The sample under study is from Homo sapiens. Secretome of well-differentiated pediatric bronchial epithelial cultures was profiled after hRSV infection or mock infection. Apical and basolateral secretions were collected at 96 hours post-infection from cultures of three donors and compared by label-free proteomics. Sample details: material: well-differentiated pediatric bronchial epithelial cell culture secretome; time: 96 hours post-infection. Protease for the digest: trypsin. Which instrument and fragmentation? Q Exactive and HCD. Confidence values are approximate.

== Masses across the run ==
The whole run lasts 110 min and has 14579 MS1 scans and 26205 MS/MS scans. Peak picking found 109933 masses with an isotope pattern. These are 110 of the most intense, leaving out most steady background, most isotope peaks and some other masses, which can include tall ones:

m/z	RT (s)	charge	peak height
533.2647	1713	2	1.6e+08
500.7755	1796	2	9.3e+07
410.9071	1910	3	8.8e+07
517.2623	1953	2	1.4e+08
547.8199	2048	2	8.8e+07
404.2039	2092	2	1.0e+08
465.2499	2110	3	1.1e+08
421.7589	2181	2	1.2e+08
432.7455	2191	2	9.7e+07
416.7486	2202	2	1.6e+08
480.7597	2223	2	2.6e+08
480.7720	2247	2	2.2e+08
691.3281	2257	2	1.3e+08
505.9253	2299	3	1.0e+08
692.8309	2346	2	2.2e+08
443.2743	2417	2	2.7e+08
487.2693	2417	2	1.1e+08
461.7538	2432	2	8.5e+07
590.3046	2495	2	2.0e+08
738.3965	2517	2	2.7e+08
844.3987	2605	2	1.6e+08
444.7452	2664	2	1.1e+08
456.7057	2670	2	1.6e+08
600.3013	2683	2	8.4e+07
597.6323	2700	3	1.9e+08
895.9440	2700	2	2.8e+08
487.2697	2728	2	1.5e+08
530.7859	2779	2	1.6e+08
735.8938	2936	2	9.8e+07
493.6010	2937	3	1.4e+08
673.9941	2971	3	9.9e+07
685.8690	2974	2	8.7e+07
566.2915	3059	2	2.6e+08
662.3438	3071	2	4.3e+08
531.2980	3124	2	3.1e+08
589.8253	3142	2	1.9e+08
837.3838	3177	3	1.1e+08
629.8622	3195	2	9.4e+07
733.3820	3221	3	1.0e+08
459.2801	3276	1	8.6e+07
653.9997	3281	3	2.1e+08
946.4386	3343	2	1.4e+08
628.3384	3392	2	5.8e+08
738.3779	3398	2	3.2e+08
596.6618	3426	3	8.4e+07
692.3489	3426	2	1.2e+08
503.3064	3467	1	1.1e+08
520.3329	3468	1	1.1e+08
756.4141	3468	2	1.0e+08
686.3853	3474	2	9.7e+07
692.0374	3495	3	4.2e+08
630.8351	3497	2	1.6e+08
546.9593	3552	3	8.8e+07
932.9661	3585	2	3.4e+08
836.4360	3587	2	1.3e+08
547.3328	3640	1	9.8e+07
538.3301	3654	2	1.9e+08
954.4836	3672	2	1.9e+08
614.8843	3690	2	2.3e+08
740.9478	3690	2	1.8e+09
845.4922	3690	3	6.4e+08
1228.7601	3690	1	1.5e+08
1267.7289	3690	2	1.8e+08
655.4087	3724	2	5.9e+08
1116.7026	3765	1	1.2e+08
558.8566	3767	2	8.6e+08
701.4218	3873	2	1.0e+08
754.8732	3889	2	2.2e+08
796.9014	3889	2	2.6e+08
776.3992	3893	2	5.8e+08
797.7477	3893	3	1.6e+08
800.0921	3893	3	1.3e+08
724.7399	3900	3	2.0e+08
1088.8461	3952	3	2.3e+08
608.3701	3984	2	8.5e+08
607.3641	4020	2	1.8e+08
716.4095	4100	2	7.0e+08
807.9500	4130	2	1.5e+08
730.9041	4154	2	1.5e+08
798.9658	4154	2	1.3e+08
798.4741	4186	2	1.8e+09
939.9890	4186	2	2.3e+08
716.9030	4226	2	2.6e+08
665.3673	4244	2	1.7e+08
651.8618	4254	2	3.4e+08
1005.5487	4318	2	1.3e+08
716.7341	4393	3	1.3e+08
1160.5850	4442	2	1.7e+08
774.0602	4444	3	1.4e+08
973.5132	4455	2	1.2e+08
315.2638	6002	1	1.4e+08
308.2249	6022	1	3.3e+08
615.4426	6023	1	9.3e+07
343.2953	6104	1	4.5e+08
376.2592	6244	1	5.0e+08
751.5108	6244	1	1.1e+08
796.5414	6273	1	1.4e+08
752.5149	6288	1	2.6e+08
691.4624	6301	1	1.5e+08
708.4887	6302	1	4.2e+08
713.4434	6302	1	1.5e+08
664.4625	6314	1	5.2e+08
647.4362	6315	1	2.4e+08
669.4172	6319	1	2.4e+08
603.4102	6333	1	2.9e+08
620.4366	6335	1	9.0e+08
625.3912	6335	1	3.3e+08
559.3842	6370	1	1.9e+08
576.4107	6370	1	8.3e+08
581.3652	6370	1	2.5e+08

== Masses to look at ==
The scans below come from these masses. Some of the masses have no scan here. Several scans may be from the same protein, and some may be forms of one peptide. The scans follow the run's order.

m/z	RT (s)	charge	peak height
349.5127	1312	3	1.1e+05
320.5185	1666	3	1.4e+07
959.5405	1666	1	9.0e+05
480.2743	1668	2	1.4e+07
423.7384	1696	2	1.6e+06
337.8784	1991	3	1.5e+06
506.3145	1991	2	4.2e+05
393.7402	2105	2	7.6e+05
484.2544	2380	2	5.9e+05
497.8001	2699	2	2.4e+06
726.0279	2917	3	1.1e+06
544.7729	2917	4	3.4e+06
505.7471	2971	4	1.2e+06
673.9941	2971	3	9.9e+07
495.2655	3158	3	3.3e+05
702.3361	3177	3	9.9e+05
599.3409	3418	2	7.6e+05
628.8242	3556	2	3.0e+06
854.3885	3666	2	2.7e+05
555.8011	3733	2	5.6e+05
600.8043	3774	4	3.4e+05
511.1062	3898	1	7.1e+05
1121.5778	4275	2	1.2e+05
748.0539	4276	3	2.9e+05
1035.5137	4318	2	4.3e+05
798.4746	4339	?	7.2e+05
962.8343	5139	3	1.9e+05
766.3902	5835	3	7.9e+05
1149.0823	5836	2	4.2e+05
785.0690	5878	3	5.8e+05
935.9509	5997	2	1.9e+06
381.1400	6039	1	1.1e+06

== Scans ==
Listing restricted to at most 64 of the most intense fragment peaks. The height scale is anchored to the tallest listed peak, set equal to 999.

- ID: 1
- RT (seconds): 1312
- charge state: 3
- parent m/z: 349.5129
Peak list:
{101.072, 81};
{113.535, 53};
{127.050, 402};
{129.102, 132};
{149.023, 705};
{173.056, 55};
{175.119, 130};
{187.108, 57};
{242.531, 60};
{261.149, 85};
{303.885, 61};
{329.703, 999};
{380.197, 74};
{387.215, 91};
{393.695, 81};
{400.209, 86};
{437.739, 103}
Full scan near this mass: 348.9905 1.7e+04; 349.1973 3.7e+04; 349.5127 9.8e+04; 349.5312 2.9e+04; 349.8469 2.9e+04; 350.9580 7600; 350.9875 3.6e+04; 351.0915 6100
Candidates, best first:
#1 GDTDVRVER, 99%
From: Kunitz-type protease inhibitor 1 (SPINT1, O43278)
Fragment matches: 173.056 (b_2) | 175.119 (y_1) | 329.703 (y_5++) | 387.215 (y_6++) | 437.739 (y_7++)

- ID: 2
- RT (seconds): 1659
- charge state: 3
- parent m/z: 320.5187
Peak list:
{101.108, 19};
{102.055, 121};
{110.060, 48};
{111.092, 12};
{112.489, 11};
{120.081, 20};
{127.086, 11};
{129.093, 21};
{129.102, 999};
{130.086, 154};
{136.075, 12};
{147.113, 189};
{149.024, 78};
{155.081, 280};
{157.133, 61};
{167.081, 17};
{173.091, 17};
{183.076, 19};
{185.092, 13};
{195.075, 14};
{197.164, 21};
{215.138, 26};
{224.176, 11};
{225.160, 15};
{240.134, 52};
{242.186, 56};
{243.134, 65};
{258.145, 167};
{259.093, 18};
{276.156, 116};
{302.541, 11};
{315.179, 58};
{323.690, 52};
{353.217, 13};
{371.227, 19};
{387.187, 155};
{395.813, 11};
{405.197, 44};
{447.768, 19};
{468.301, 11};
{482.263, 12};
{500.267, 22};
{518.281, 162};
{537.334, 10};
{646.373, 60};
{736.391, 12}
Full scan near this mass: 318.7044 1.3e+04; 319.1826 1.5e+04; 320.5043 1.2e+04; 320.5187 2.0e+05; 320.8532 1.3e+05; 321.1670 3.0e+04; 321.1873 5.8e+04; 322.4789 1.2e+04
Candidates, best first:
#1 EALKLEEK, 90%
Fragment matches: 101.108 (imm(K)) | 102.055 (a_1) | 129.102 (y_1-H2O) | 130.086 (y_1-NH3) | 147.113 (y_1) | 173.091 (a_2) | 183.076 (b_2-H2O) | 215.138 (int LE-CO) | 242.186 (int LK) | 243.134 (int LE) | 258.145 (y_2-H2O) | 259.093 (int EE) | 276.156 (y_2) | 315.179 (y_5-NH3++) | 323.690 (y_5++) | 371.227 (y_6-H2O++) | 387.187 (y_3-H2O) | 405.197 (y_3) | 500.267 (y_4-H2O) | 518.281 (y_4) | 537.334 (b_5-H2O) | 646.373 (y_5)

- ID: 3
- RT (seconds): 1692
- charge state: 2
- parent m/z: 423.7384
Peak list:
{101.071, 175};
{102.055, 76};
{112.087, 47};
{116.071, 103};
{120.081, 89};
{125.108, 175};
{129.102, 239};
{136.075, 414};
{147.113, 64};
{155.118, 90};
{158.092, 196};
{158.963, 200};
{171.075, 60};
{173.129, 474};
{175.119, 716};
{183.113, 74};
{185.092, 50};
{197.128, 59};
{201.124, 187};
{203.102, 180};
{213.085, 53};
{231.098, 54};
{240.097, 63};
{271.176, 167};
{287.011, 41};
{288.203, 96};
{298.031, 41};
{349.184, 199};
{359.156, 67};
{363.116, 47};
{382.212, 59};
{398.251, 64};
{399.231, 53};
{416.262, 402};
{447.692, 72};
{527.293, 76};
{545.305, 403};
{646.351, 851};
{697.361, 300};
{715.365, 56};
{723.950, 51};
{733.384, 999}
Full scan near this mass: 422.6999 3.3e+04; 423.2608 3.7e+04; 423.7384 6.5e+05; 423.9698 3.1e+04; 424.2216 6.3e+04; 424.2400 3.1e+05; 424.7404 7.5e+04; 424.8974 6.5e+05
Candidates, best first:
#1 LSTEQLR, 99%
From: Mesothelin (MSLN, Q13421)
Fragment matches: 101.071 (imm(Q)) | 102.055 (imm(E)) | 112.087 (imm(R-NH3)) | 158.092 (y_1-NH3) | 173.129 (a_2) | 175.119 (y_1) | 183.113 (b_2-H2O) | 201.124 (b_2) | 203.102 (int TE-CO) | 213.085 (int TE-H2O) | 231.098 (int TE) | 271.176 (y_2-NH3) | 288.203 (y_2) | 359.156 (int TEQ) | 398.251 (y_3-H2O) | 399.231 (y_3-NH3) | 416.262 (y_3) | 527.293 (y_4-H2O) | 545.305 (y_4) | 646.351 (y_5) | 733.384 (y_6)

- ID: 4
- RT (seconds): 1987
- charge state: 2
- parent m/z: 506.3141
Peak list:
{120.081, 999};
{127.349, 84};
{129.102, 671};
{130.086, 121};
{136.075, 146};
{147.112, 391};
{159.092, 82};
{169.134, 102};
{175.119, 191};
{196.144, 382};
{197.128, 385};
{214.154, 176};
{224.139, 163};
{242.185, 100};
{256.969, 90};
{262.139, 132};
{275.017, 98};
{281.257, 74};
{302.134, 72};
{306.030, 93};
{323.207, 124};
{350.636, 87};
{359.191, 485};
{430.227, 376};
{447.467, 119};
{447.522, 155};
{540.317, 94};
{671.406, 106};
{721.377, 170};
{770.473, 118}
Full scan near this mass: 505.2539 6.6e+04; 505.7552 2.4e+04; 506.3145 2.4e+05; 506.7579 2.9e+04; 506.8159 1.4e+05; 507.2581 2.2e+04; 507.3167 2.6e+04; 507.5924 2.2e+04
Candidates, best first:
#1 QLVLKAPDK, 99%
From: Alpha-1-antichymotrypsin (SERPINA3, P01011)
Fragment matches: 129.102 (y_1-H2O) | 130.086 (y_1-NH3) | 147.112 (y_1) | 214.154 (a_2) | 224.139 (b_2-H2O) | 262.139 (y_2) | 323.207 (b_3-H2O) | 359.191 (y_3) | 430.227 (y_4) | 540.317 (y_5-H2O) | 671.406 (y_6) | 770.473 (y_7)

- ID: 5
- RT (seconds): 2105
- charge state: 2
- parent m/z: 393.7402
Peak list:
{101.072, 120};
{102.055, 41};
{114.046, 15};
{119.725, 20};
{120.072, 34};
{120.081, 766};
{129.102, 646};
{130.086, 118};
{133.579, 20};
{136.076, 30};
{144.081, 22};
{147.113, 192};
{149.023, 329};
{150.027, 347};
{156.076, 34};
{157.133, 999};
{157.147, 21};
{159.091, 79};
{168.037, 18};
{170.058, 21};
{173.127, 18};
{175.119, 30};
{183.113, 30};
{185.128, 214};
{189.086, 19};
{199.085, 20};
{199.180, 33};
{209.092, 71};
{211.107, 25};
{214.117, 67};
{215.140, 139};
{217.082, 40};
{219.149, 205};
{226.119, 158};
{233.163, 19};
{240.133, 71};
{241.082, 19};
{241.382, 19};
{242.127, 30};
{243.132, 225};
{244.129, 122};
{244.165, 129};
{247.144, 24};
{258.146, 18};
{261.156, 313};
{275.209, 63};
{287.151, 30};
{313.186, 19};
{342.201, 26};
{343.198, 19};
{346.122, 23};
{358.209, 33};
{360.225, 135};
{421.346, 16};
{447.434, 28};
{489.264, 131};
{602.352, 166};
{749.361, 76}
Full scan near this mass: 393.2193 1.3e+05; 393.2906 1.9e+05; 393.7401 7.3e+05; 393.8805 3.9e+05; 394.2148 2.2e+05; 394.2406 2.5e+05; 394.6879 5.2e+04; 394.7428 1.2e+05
Candidates, best first:
#1 ALLEVNK, 98%
From: Mesothelin (MSLN, Q13421)
Fragment matches: 102.055 (imm(E)) | 129.102 (y_1-H2O) | 130.086 (y_1-NH3) | 147.113 (y_1) | 157.133 (a_2) | 185.128 (b_2) | 244.129 (y_2-NH3) | 261.156 (y_2) | 342.201 (int LEV) | 343.198 (y_3-NH3) | 360.225 (y_3) | 489.264 (y_4) | 602.352 (y_5)

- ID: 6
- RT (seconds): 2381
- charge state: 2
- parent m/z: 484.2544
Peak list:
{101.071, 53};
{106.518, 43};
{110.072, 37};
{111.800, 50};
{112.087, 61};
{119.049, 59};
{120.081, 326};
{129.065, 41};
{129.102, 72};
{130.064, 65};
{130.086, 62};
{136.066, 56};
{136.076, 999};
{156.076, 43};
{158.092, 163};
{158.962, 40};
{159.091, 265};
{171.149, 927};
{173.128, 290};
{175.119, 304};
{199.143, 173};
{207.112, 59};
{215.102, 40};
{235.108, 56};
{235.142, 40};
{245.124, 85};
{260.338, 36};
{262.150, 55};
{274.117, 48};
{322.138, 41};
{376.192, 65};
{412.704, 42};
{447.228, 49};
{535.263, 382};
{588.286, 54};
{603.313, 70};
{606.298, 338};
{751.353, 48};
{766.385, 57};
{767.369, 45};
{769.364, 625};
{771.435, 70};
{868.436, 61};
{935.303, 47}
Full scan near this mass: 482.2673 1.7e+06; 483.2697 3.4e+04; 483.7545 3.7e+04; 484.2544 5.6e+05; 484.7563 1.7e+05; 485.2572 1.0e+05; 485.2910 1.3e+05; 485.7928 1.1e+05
Candidates, best first:
#1 VVYASWSR, 99%
From: Beta-1,3-galactosyl-O-glycosyl-glycoprotein beta-1,6-N-acetylglucosaminyltransferase 3 (GCNT3, O95395) (or a close relative)
Fragment matches: 112.087 (imm(R-NH3)) | 136.076 (imm(Y)) | 158.092 (y_1-NH3) | 159.091 (imm(W)) | 171.149 (a_2) | 175.119 (y_1) | 199.143 (b_2) | 207.112 (int YA-CO) | 235.108 (int YA) | 245.124 (y_2-NH3) | 262.150 (y_2) | 274.117 (int SW) | 322.138 (int YAS) | 535.263 (y_4) | 588.286 (y_5-H2O) | 606.298 (y_5) | 751.353 (y_6-H2O) | 769.364 (y_6) | 868.436 (y_7)

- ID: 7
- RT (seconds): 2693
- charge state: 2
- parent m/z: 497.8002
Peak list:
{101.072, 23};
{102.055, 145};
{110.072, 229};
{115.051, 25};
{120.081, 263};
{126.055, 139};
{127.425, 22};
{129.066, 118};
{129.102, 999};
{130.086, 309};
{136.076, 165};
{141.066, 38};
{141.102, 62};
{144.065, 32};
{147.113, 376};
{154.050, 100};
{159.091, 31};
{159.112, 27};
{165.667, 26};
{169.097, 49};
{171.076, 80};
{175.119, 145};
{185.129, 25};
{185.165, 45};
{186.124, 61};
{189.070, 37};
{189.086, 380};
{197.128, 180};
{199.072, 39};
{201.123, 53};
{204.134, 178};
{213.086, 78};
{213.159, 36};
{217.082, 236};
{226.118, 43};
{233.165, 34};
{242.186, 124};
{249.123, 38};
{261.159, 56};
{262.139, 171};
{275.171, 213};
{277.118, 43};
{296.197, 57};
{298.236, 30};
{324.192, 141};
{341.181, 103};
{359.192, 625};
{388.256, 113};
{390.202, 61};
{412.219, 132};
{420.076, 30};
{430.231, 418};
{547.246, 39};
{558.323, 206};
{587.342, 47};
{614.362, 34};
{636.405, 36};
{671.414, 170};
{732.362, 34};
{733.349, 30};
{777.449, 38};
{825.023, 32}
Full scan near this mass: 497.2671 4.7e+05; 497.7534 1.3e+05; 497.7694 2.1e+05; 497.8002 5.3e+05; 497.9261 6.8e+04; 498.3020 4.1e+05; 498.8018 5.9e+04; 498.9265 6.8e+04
Compared with scan 4, this peptide measures about 17.03 Da lighter. The peaks in common include that scan's y_1, y_2, y_3, y_4 and y_6.
Candidates, best first:
#1 [Gln->pyro-Glu]-QLVLKAPDK, 99%
From: Alpha-1-antichymotrypsin (SERPINA3, P01011)
Fragment matches: 101.072 (imm(Q)) | 129.102 (y_1-H2O) | 130.086 (y_1-NH3) | 147.113 (y_1) | 197.128 (a_2) | 262.139 (y_2) | 296.197 (a_3) | 324.192 (b_3) | 341.181 (y_3-H2O) | 359.192 (y_3) | 412.219 (y_4-H2O) | 430.231 (y_4) | 558.323 (y_5) | 636.405 (b_6) | 671.414 (y_6)

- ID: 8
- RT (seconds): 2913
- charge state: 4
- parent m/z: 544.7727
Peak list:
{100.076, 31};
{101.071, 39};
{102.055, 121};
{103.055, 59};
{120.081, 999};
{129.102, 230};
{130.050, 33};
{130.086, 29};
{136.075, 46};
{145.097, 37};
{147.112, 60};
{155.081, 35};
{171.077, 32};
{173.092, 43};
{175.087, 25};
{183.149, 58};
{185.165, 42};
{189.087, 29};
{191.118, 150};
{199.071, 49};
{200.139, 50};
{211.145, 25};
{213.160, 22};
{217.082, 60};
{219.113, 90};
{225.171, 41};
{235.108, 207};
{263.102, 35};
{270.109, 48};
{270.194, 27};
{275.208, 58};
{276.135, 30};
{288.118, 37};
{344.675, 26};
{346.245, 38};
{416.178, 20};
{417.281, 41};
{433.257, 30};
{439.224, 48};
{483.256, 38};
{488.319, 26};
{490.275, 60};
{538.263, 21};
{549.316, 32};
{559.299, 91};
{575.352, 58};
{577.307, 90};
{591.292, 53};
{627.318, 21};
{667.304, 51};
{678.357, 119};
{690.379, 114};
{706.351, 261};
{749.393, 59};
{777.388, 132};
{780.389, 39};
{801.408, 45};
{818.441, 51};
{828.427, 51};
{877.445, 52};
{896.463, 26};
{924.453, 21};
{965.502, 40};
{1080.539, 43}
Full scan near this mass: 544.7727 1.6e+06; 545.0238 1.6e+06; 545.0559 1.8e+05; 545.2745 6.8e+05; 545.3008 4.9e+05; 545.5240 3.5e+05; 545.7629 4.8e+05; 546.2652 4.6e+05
Candidates, best first:
#1 RLYGSEAFATDFQDSAAAKK, 99%
From: Alpha-1-antichymotrypsin (SERPINA3, P01011)
Fragment matches: 101.071 (imm(Q)) | 102.055 (imm(E)) | 120.081 (imm(F)) | 129.102 (y_1-H2O) | 130.086 (y_1-NH3) | 136.075 (imm(Y)) | 145.097 (int AT-CO) | 147.112 (y_1) | 155.081 (int AT-H2O) | 173.092 (int AT) | 189.087 (int SE-CO) | 191.118 (int AF-CO) | 199.071 (int SE-H2O) | 200.139 (int AK) | 217.082 (int SE) | 219.113 (int AF) | 235.108 (int DF-CO) | 263.102 (int DF) | 270.109 (int SEA-H2O) | 270.194 (b_2) | 275.208 (y_2) | 276.135 (int FQ) | 288.118 (int SEA) | 344.675 (b_6-H2O++) | 346.245 (y_3) | 417.281 (y_4) | 433.257 (b_3) | 483.256 (y_9++) | 488.319 (y_5) | 490.275 (b_4) | 549.316 (a_5) | 559.299 (b_5-H2O) | 575.352 (y_6) | 577.307 (b_5) | 591.292 (y_11++) | 678.357 (a_6) | 690.379 (y_7) | 706.351 (b_6) | 749.393 (a_7) | 777.388 (b_7) | 801.408 (y_8-NH3) | 818.441 (y_8) | 896.463 (a_8) | 924.453 (b_8) | 965.502 (y_9) | 1080.539 (y_10)

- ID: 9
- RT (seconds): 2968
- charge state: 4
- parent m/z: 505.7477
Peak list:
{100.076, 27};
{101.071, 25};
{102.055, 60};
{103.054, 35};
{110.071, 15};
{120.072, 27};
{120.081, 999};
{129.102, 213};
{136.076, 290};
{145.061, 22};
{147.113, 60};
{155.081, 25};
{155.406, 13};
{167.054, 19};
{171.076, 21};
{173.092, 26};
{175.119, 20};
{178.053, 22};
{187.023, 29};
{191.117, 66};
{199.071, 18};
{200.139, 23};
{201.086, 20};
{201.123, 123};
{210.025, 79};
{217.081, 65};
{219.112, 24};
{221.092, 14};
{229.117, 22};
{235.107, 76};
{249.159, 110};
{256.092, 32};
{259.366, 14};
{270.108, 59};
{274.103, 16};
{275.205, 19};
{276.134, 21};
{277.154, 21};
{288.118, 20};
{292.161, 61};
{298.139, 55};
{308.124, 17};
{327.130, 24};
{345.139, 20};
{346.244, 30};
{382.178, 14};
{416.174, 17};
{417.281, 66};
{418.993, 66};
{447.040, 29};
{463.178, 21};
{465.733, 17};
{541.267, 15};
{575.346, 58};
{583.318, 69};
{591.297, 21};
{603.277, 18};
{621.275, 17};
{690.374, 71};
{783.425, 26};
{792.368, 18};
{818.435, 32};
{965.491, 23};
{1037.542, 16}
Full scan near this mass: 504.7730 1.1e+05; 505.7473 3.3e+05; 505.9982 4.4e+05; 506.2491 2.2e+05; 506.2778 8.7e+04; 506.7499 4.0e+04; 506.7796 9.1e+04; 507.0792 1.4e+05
Compared with scan 8, the neutral mass is about 156.10 Da lighter. Shared peaks include scan 8's y_2, y_3, y_4, y_6, y_7, y_8, y_9 and y_11++. Moved by the same mass: scan 8's b_3 to 277.154 (b_2 here).
Candidates, best first:
#1 LYGSEAFATDFQDSAAAKK, 99%
From: Alpha-1-antichymotrypsin (SERPINA3, P01011)
Fragment matches: 101.071 (imm(Q)) | 102.055 (imm(E)) | 120.081 (imm(F)) | 129.102 (y_1-H2O) | 136.076 (imm(Y)) | 145.061 (int GS) | 147.113 (y_1) | 155.081 (int AT-H2O) | 173.092 (int AT) | 191.117 (int AF-CO) | 199.071 (int SE-H2O) | 200.139 (int AK) | 201.086 (int EA) | 217.081 (int SE) | 219.112 (int AF) | 221.092 (int YG) | 249.159 (a_2) | 256.092 (int GSE-H2O) | 270.108 (int SEA-H2O) | 274.103 (int GSE) | 275.205 (y_2) | 276.134 (int FQ) | 277.154 (b_2) | 288.118 (int SEA) | 308.124 (int YGS) | 345.139 (int GSEA) | 346.244 (y_3) | 417.281 (y_4) | 575.346 (y_6) | 591.297 (y_11++) | 603.277 (b_6-H2O) | 690.374 (y_7) | 818.435 (y_8) | 965.491 (y_9)

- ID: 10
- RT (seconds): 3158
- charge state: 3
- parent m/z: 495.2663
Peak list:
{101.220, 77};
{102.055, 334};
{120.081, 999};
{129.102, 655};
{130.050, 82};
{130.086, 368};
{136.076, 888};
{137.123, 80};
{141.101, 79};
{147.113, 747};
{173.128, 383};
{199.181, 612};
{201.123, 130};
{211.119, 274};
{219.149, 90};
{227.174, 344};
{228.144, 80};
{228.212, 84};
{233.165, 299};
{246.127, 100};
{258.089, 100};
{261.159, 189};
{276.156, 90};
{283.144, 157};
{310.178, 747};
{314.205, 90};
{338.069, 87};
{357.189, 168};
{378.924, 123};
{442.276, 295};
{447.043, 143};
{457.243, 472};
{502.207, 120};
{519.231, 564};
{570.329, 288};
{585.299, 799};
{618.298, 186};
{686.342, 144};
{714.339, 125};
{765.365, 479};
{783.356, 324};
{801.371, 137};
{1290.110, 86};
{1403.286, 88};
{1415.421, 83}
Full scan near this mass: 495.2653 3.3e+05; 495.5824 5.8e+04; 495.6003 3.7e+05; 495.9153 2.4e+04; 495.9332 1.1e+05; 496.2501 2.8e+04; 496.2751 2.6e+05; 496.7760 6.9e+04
Candidates, best first:
#1 AREIDESLIFYK, 99%
From: Mesothelin (MSLN, Q13421)
Fragment matches: 102.055 (imm(E)) | 120.081 (imm(F)) | 129.102 (y_1-H2O) | 130.086 (y_1-NH3) | 136.076 (imm(Y)) | 147.113 (y_1) | 173.128 (int SL-CO) | 199.181 (int LI-CO) | 201.123 (int SL) | 211.119 (b_2-NH3) | 227.174 (int LI) | 228.144 (b_2) | 233.165 (int IF-CO) | 261.159 (int IF) | 310.178 (y_2) | 314.205 (int SLI) | 357.189 (b_3) | 457.243 (y_3) | 570.329 (y_4) | 585.299 (b_5) | 686.342 (a_6) | 714.339 (b_6) | 783.356 (b_7-H2O) | 801.371 (b_7)

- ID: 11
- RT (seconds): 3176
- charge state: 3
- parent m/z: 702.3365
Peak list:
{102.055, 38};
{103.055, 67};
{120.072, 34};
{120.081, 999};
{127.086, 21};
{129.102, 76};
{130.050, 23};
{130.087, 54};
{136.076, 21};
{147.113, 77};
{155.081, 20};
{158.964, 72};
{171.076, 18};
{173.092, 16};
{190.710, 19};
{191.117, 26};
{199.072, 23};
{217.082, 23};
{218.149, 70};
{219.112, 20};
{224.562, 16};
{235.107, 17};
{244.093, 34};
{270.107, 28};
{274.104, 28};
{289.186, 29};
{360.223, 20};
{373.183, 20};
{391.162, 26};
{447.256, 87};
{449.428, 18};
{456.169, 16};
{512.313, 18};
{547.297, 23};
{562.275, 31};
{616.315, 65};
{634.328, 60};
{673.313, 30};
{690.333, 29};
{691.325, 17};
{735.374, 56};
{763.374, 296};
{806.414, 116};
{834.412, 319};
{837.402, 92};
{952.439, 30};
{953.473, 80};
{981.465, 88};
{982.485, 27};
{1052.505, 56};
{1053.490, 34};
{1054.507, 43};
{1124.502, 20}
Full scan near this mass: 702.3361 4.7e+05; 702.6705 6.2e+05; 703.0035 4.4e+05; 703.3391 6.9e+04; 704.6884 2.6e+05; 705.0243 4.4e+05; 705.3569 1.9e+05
Candidates, best first:
#1 [Carbamidomethyl]-RLYGSEAFATDFQDSAAAK, 70%
#2 anything else, 30%
From: Alpha-1-antichymotrypsin (SERPINA3, P01011), if the peptide is right
Fragment matches: 102.055 (imm(E)) | 120.081 (imm(F)) | 129.102 (y_1-H2O) | 130.087 (y_1-NH3) | 136.076 (imm(Y)) | 147.113 (y_1) | 155.081 (int AT-H2O) | 173.092 (int AT) | 191.117 (int AF-CO) | 199.072 (int SE-H2O) | 217.082 (int SE) | 218.149 (y_2) | 219.112 (int AF) | 244.093 (int QD) | 274.104 (int GSE) | 289.186 (y_3) | 360.223 (y_4) | 373.183 (b_6-H2O++) | 391.162 (int DFQ) | 447.256 (y_5) | 547.297 (b_4) | 562.275 (y_6) | 616.315 (b_5-H2O) | 634.328 (b_5) | 673.313 (y_7-NH3) | 690.333 (y_7) | 735.374 (a_6) | 763.374 (b_6) | 806.414 (a_7) | 834.412 (b_7) | 837.402 (y_8) | 952.439 (y_9) | 981.465 (b_8) | 1052.505 (b_9) | 1053.490 (y_10) | 1124.502 (y_11)

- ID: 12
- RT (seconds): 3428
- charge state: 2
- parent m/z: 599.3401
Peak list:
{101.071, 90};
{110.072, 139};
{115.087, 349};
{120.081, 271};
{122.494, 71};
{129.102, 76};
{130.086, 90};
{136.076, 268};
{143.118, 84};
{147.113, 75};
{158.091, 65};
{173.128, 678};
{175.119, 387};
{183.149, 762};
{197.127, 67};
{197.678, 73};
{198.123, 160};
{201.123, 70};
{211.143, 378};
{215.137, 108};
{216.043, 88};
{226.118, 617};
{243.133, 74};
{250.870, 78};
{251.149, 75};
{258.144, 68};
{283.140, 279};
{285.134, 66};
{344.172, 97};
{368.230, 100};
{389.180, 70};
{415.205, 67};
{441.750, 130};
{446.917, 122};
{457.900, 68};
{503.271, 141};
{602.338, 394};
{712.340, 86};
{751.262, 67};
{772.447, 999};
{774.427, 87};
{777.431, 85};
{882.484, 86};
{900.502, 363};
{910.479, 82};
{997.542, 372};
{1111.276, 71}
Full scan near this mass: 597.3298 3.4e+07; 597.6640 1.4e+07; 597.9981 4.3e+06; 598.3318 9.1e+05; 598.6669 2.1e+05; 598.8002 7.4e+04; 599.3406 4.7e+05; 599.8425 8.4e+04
Candidates, best first:
#1 SIPQGIVAAWR, 99%
From: Mesothelin (MSLN, Q13421)
Fragment matches: 101.071 (imm(Q)) | 158.091 (y_1-NH3) | 173.128 (a_2) | 175.119 (y_1) | 201.123 (b_2) | 283.140 (int PQG) | 344.172 (y_2-NH3) | 415.205 (y_3-NH3) | 503.271 (y_4) | 602.338 (y_5) | 772.447 (y_7) | 900.502 (y_8)

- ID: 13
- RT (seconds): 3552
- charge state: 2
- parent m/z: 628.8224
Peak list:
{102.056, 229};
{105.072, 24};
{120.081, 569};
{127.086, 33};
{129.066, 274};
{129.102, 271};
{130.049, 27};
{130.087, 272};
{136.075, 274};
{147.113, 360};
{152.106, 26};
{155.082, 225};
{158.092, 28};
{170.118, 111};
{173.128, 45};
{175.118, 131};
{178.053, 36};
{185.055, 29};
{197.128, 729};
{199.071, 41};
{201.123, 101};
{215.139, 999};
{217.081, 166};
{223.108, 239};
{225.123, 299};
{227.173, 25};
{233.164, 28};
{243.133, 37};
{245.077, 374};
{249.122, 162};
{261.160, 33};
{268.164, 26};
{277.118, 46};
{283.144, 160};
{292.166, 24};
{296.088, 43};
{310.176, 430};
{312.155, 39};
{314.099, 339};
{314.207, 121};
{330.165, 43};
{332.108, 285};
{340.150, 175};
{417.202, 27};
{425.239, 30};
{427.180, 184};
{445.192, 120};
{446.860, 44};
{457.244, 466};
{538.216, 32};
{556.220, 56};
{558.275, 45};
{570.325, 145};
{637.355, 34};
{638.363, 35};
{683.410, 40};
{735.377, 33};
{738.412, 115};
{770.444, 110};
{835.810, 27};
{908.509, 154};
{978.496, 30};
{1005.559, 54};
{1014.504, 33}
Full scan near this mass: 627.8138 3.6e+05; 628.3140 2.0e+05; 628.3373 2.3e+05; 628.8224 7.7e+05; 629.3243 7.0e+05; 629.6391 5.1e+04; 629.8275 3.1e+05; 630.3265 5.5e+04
Compared with scan 10, the neutral mass is about 227.15 Da lighter. Recurring here: that scan's y_1, y_2, y_3 and y_4.
Candidates, best first:
#1 EIDESLIFYK, 99%
From: Mesothelin (MSLN, Q13421)
Fragment matches: 102.056 (a_1) | 120.081 (imm(F)) | 129.102 (y_1-H2O) | 130.087 (y_1-NH3) | 136.075 (imm(Y)) | 147.113 (y_1) | 173.128 (int SL-CO) | 199.071 (int ES-H2O) | 201.123 (int SL) | 215.139 (a_2) | 217.081 (int ES) | 225.123 (b_2-H2O) | 227.173 (int LI) | 233.164 (int IF-CO) | 243.133 (b_2) | 245.077 (int DE) | 261.160 (int IF) | 292.166 (y_2-H2O) | 310.176 (y_2) | 314.099 (int DES-H2O) | 314.207 (int SLI) | 330.165 (a_3) | 332.108 (int DES) | 340.150 (b_3-H2O) | 445.192 (int IDES) | 457.244 (y_3) | 556.220 (b_5-H2O) | 570.325 (y_4) | 683.410 (y_5) | 770.444 (y_6) | 1014.504 (y_8)

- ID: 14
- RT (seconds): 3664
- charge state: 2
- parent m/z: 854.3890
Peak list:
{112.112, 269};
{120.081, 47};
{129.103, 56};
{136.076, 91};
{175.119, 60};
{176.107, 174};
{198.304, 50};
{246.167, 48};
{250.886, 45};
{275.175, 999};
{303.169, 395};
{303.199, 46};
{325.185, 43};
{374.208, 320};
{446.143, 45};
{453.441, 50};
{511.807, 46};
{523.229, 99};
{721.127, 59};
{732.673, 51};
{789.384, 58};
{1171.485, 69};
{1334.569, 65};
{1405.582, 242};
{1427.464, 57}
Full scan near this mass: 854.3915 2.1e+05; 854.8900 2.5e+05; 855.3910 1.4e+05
Candidates, best first:
#1 LIQEEM[Oxidation]EVC[Carbamidomethyl]GEAAGR, 60%
#2 anything else, 40%
From: Protein prenyltransferase alpha subunit repeat-containing protein 1 (PTAR1, Q7Z6K3), if the peptide is right
Fragment matches: 175.119 (y_1) | 374.208 (y_4) | 1334.569 (b_11) | 1405.582 (b_12)

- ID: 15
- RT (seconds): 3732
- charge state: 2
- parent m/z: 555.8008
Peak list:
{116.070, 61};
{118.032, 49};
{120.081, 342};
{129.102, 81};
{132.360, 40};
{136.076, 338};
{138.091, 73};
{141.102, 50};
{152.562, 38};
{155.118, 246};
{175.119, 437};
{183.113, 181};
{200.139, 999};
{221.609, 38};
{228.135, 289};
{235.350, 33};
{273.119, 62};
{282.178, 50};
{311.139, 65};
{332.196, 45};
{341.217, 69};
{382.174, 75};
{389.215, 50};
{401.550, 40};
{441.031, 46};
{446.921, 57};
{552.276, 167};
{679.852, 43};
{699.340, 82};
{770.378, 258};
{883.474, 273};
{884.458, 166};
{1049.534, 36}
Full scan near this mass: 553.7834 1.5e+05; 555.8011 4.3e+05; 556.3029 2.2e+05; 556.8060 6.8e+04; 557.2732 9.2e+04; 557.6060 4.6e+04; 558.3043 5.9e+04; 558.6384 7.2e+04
Candidates, best first:
#1 NLLAFYVDR, 99%
From: Interleukin-19 (IL19, Q9UHD0)
Fragment matches: 120.081 (imm(F)) | 136.076 (imm(Y)) | 175.119 (y_1) | 200.139 (a_2) | 228.135 (b_2) | 273.119 (y_2-NH3) | 311.139 (int FY) | 332.196 (int LAF) | 341.217 (b_3) | 382.174 (int AFY) | 389.215 (y_3) | 552.276 (y_4) | 699.340 (y_5) | 770.378 (y_6) | 883.474 (y_7)

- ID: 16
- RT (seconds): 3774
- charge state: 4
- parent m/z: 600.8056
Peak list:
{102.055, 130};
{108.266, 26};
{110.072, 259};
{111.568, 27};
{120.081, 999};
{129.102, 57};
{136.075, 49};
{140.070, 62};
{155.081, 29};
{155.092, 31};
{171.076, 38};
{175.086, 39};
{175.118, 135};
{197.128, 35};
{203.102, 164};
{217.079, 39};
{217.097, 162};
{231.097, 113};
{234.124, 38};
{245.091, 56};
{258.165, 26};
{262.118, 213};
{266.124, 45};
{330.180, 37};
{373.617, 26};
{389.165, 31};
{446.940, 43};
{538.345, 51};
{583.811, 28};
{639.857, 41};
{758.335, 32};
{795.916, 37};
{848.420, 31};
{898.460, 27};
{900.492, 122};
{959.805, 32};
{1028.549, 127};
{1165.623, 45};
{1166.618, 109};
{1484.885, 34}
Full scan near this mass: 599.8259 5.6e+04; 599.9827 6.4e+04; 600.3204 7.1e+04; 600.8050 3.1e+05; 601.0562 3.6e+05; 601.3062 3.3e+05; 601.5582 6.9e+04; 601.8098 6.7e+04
Candidates, best first:
#1 FNLTETSEAEIHQSFQHLLR, 90%
From: Alpha-1-antichymotrypsin (SERPINA3, P01011)
Fragment matches: 102.055 (imm(E)) | 110.072 (imm(H)) | 120.081 (imm(F)) | 175.118 (y_1) | 203.102 (int TE-CO) | 231.097 (int TE) | 234.124 (a_2) | 245.091 (b_2-NH3) | 262.118 (b_2) | 266.124 (int HQ) | 389.165 (int TSEA) | 538.345 (y_4) | 639.857 (y_10++) | 898.460 (y_15++) | 900.492 (y_7) | 1028.549 (y_8) | 1165.623 (y_9)

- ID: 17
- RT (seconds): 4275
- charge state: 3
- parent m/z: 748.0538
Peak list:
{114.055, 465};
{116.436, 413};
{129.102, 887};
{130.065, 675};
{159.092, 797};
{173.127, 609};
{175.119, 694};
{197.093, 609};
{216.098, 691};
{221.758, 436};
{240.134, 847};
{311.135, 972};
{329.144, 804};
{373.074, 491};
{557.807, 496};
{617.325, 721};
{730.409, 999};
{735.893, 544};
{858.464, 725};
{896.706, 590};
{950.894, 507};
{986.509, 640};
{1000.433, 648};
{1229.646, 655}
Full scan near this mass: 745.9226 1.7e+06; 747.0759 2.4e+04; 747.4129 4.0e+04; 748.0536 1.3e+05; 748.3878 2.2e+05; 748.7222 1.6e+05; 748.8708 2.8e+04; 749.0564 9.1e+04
Candidates, best first:
#1 [Acetyl]-ATNWGSLLQDKQQLEELAR, 99%
From: Glutathione synthetase (GSS, P48637)
Fragment matches: 114.055 (b_1) | 159.092 (imm(W)) | 175.119 (y_1) | 197.093 (b_2-H2O) | 216.098 (int TN) | 311.135 (b_3-H2O) | 329.144 (b_3) | 557.807 (y_9++) | 617.325 (y_5) | 730.409 (y_6) | 735.893 (y_12++) | 858.464 (y_7) | 1229.646 (y_10)

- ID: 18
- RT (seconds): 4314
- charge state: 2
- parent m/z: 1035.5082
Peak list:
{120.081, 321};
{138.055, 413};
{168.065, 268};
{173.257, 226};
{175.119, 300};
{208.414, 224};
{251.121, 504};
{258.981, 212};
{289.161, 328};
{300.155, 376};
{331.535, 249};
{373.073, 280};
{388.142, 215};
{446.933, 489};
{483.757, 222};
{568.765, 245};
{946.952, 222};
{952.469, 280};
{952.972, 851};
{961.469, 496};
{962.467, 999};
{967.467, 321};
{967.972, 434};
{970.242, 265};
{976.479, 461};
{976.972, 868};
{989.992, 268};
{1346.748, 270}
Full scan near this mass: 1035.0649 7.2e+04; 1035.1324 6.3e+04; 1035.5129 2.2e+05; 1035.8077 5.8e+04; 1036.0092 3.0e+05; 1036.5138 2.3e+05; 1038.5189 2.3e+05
Candidates, best first: no peptide assigned

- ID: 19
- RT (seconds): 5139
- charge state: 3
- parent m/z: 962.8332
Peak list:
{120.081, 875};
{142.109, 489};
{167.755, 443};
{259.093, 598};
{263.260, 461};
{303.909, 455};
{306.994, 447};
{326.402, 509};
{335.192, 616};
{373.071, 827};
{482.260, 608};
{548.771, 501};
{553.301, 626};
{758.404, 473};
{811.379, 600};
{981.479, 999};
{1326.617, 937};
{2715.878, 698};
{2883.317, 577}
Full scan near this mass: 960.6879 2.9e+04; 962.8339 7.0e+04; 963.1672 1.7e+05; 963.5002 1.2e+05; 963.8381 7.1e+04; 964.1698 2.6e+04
Candidates, best first:
#1 FSISRDYNLNDILLQLGIEEAFTSK, 90%
From: Alpha-1-antichymotrypsin (SERPINA3, P01011)
Fragment matches: 120.081 (imm(F)) | 259.093 (int EE) | 335.192 (y_3) | 482.260 (y_4) | 548.771 (b_9++) | 553.301 (y_5) | 811.379 (y_7) | 981.479 (y_9)

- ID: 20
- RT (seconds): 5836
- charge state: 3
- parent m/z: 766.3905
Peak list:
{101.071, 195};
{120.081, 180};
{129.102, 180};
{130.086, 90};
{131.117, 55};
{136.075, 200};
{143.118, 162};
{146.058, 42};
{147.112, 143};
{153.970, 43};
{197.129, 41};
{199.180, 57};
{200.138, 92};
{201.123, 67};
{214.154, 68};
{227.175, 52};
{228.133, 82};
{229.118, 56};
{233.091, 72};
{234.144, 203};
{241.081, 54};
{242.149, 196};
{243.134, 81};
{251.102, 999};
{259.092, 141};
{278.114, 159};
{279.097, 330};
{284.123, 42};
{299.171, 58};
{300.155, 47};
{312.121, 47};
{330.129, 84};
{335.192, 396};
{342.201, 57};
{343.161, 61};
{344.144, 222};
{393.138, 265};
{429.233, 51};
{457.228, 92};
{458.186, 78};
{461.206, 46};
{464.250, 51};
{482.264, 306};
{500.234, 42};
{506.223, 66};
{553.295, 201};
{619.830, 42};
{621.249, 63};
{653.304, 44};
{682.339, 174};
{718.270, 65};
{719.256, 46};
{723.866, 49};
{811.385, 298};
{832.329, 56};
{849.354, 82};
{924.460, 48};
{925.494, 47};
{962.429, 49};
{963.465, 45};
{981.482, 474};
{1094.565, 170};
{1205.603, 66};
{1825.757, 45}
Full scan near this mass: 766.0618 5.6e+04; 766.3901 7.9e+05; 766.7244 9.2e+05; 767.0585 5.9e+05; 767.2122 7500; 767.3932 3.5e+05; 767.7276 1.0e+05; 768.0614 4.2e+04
Relative to scan 19, the neutral mass is about 589.33 Da lighter. The peaks in common include scan 19's y_3, y_4, y_5, y_7 and y_9.
Candidates, best first:
#1 DYNLN[Deamidated]DILLQLGIEEAFTSK, 98%
From: Alpha-1-antichymotrypsin (SERPINA3, P01011)
Fragment matches: 101.071 (imm(Q)) | 120.081 (imm(F)) | 129.102 (y_1-H2O) | 130.086 (y_1-NH3) | 136.075 (imm(Y)) | 147.112 (y_1) | 199.180 (int IL-CO) | 200.138 (int NL-CO) | 201.123 (int LN[Deamidated]-CO) | 214.154 (int LQ-CO) | 227.175 (int IL) | 228.133 (int NL) | 229.118 (int LN[Deamidated]) | 234.144 (y_2) | 241.081 (int EE-H2O) | 242.149 (int LQ) | 243.134 (int IE) | 251.102 (a_2) | 259.092 (int EE) | 278.114 (int YN) | 279.097 (b_2) | 299.171 (int QLG) | 300.155 (int GIE) | 330.129 (int EEA) | 335.192 (y_3) | 342.201 (int DIL) | 343.161 (int NLN[Deamidated]) | 344.144 (int LN[Deamidated]D) | 393.138 (b_3) | 457.228 (int LN[Deamidated]DI) | 458.186 (int NLN[Deamidated]D) | 464.250 (y_4-H2O) | 482.264 (y_4) | 506.223 (b_4) | 553.295 (y_5) | 621.249 (b_5) | 682.339 (y_6) | 718.270 (b_6-H2O) | 719.256 (b_6-NH3) | 811.385 (y_7) | 832.329 (b_7-NH3) | 849.354 (b_7) | 924.460 (y_8) | 963.465 (y_9-H2O) | 981.482 (y_9) | 1094.565 (y_10) | 1205.603 (y_11-NH3)

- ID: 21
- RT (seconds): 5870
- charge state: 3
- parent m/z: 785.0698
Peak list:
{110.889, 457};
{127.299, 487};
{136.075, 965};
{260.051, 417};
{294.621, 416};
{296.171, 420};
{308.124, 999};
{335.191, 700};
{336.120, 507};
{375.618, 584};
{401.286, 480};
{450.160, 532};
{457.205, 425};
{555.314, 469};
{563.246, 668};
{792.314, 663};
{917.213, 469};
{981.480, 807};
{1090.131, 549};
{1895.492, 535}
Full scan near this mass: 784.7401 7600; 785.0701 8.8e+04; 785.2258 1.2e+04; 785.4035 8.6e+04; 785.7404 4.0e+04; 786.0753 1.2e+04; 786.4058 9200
Candidates, best first:
#1 [Carbamidomethyl]-DYNLNDILLQLGIEEAFTSK, 40%
#2 anything else, 60%
From: Alpha-1-antichymotrypsin (SERPINA3, P01011), if the peptide is right
Fragment matches: 136.075 (imm(Y)) | 308.124 (a_2) | 335.191 (y_3) | 336.120 (b_2) | 450.160 (b_3) | 457.205 (int NLND) | 563.246 (b_4) | 792.314 (b_6) | 981.480 (y_9)

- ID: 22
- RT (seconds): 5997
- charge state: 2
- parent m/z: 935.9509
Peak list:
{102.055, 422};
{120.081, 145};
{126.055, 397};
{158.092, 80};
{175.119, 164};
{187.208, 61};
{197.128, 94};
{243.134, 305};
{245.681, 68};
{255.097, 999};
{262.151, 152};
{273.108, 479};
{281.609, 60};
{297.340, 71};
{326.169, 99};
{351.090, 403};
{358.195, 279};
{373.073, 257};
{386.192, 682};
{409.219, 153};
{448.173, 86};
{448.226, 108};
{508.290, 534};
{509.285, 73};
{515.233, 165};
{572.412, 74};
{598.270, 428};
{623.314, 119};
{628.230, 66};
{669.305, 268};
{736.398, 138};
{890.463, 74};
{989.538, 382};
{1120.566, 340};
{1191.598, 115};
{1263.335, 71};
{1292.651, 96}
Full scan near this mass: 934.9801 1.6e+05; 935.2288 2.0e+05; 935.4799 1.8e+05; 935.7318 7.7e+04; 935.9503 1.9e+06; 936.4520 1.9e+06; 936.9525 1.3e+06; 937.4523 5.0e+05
Candidates, best first:
#1 [Acetyl]-TELETAM[Oxidation]GMIIDVFSR, 55%
#2 [Acetyl]-TELETAMGM[Oxidation]IIDVFSR, 40%
The fragments leave the site open.
From: Protein S100-P (S100P, P25815)
Fragment matches, assuming the first: 102.055 (imm(E)) | 120.081 (imm(F)) | 158.092 (y_1-NH3) | 175.119 (y_1) | 243.134 (int EL) | 255.097 (b_2-H2O) | 262.151 (y_2) | 273.108 (b_2) | 358.195 (a_3) | 386.192 (b_3) | 409.219 (y_3) | 508.290 (y_4) | 515.233 (b_4) | 598.270 (b_5-H2O) | 623.314 (y_5) | 669.305 (b_6-H2O) | 736.398 (y_6)

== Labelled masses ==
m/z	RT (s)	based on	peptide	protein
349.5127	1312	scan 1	GDTDVRVER	SPINT1
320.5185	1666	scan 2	EALKLEEK	-
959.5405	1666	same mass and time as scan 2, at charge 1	EALKLEEK	-
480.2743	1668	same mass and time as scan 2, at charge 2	EALKLEEK	-
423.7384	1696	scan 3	LSTEQLR	MSLN
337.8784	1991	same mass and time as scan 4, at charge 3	QLVLKAPDK	SERPINA3
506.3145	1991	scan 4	QLVLKAPDK	SERPINA3
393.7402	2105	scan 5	ALLEVNK	MSLN
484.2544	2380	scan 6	VVYASWSR	GCNT3 (or a close relative)
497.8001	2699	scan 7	[Gln->pyro-Glu]-QLVLKAPDK	SERPINA3
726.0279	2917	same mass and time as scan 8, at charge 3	RLYGSEAFATDFQDSAAAKK	SERPINA3
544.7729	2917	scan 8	RLYGSEAFATDFQDSAAAKK	SERPINA3
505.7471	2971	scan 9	LYGSEAFATDFQDSAAAKK	SERPINA3
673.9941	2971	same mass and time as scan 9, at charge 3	LYGSEAFATDFQDSAAAKK	SERPINA3
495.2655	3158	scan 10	AREIDESLIFYK	MSLN
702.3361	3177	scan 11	[Carbamidomethyl]-RLYGSEAFATDFQDSAAAK (uncertain)	SERPINA3, if the peptide is right
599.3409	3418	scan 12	SIPQGIVAAWR	MSLN
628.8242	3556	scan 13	EIDESLIFYK	MSLN
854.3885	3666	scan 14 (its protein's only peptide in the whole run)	LIQEEM[Oxidation]EVC[Carbamidomethyl]GEAAGR (uncertain)	PTAR1, if the peptide is right (rests on one peptide)
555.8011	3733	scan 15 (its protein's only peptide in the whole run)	NLLAFYVDR	IL19 (rests on one peptide)
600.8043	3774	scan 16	FNLTETSEAEIHQSFQHLLR	SERPINA3
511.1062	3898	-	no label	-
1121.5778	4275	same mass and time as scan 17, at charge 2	[Acetyl]-ATNWGSLLQDKQQLEELAR	GSS
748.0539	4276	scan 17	[Acetyl]-ATNWGSLLQDKQQLEELAR	GSS
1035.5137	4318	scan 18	no label	-
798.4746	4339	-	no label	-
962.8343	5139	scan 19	FSISRDYNLNDILLQLGIEEAFTSK	SERPINA3
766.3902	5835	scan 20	DYNLN[Deamidated]DILLQLGIEEAFTSK	SERPINA3
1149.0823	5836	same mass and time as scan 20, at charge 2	DYNLN[Deamidated]DILLQLGIEEAFTSK	SERPINA3
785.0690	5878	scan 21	[Carbamidomethyl]-DYNLNDILLQLGIEEAFTSK (only a guess)	SERPINA3, if the peptide is right
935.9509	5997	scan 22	[Acetyl]-TELETAM[Oxidation]GMIIDVFSR (site uncertain)	S100P
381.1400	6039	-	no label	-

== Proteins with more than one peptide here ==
- Scans 3, 5, 10, 12 and 13: 5 peptides of Mesothelin (MSLN, Q13421). These scans cover residues 96-102, 262-272, 308-319 and 397-403 of its 630 residues.
- Scans 4, 7, 8, 9, 16, 19 and 20: 6 peptides of Alpha-1-antichymotrypsin (SERPINA3, P01011). These scans cover residues 63-71, 105-124, 159-178 and 316-340 of its 423 residues. Scans 11 and 21 may belong here too.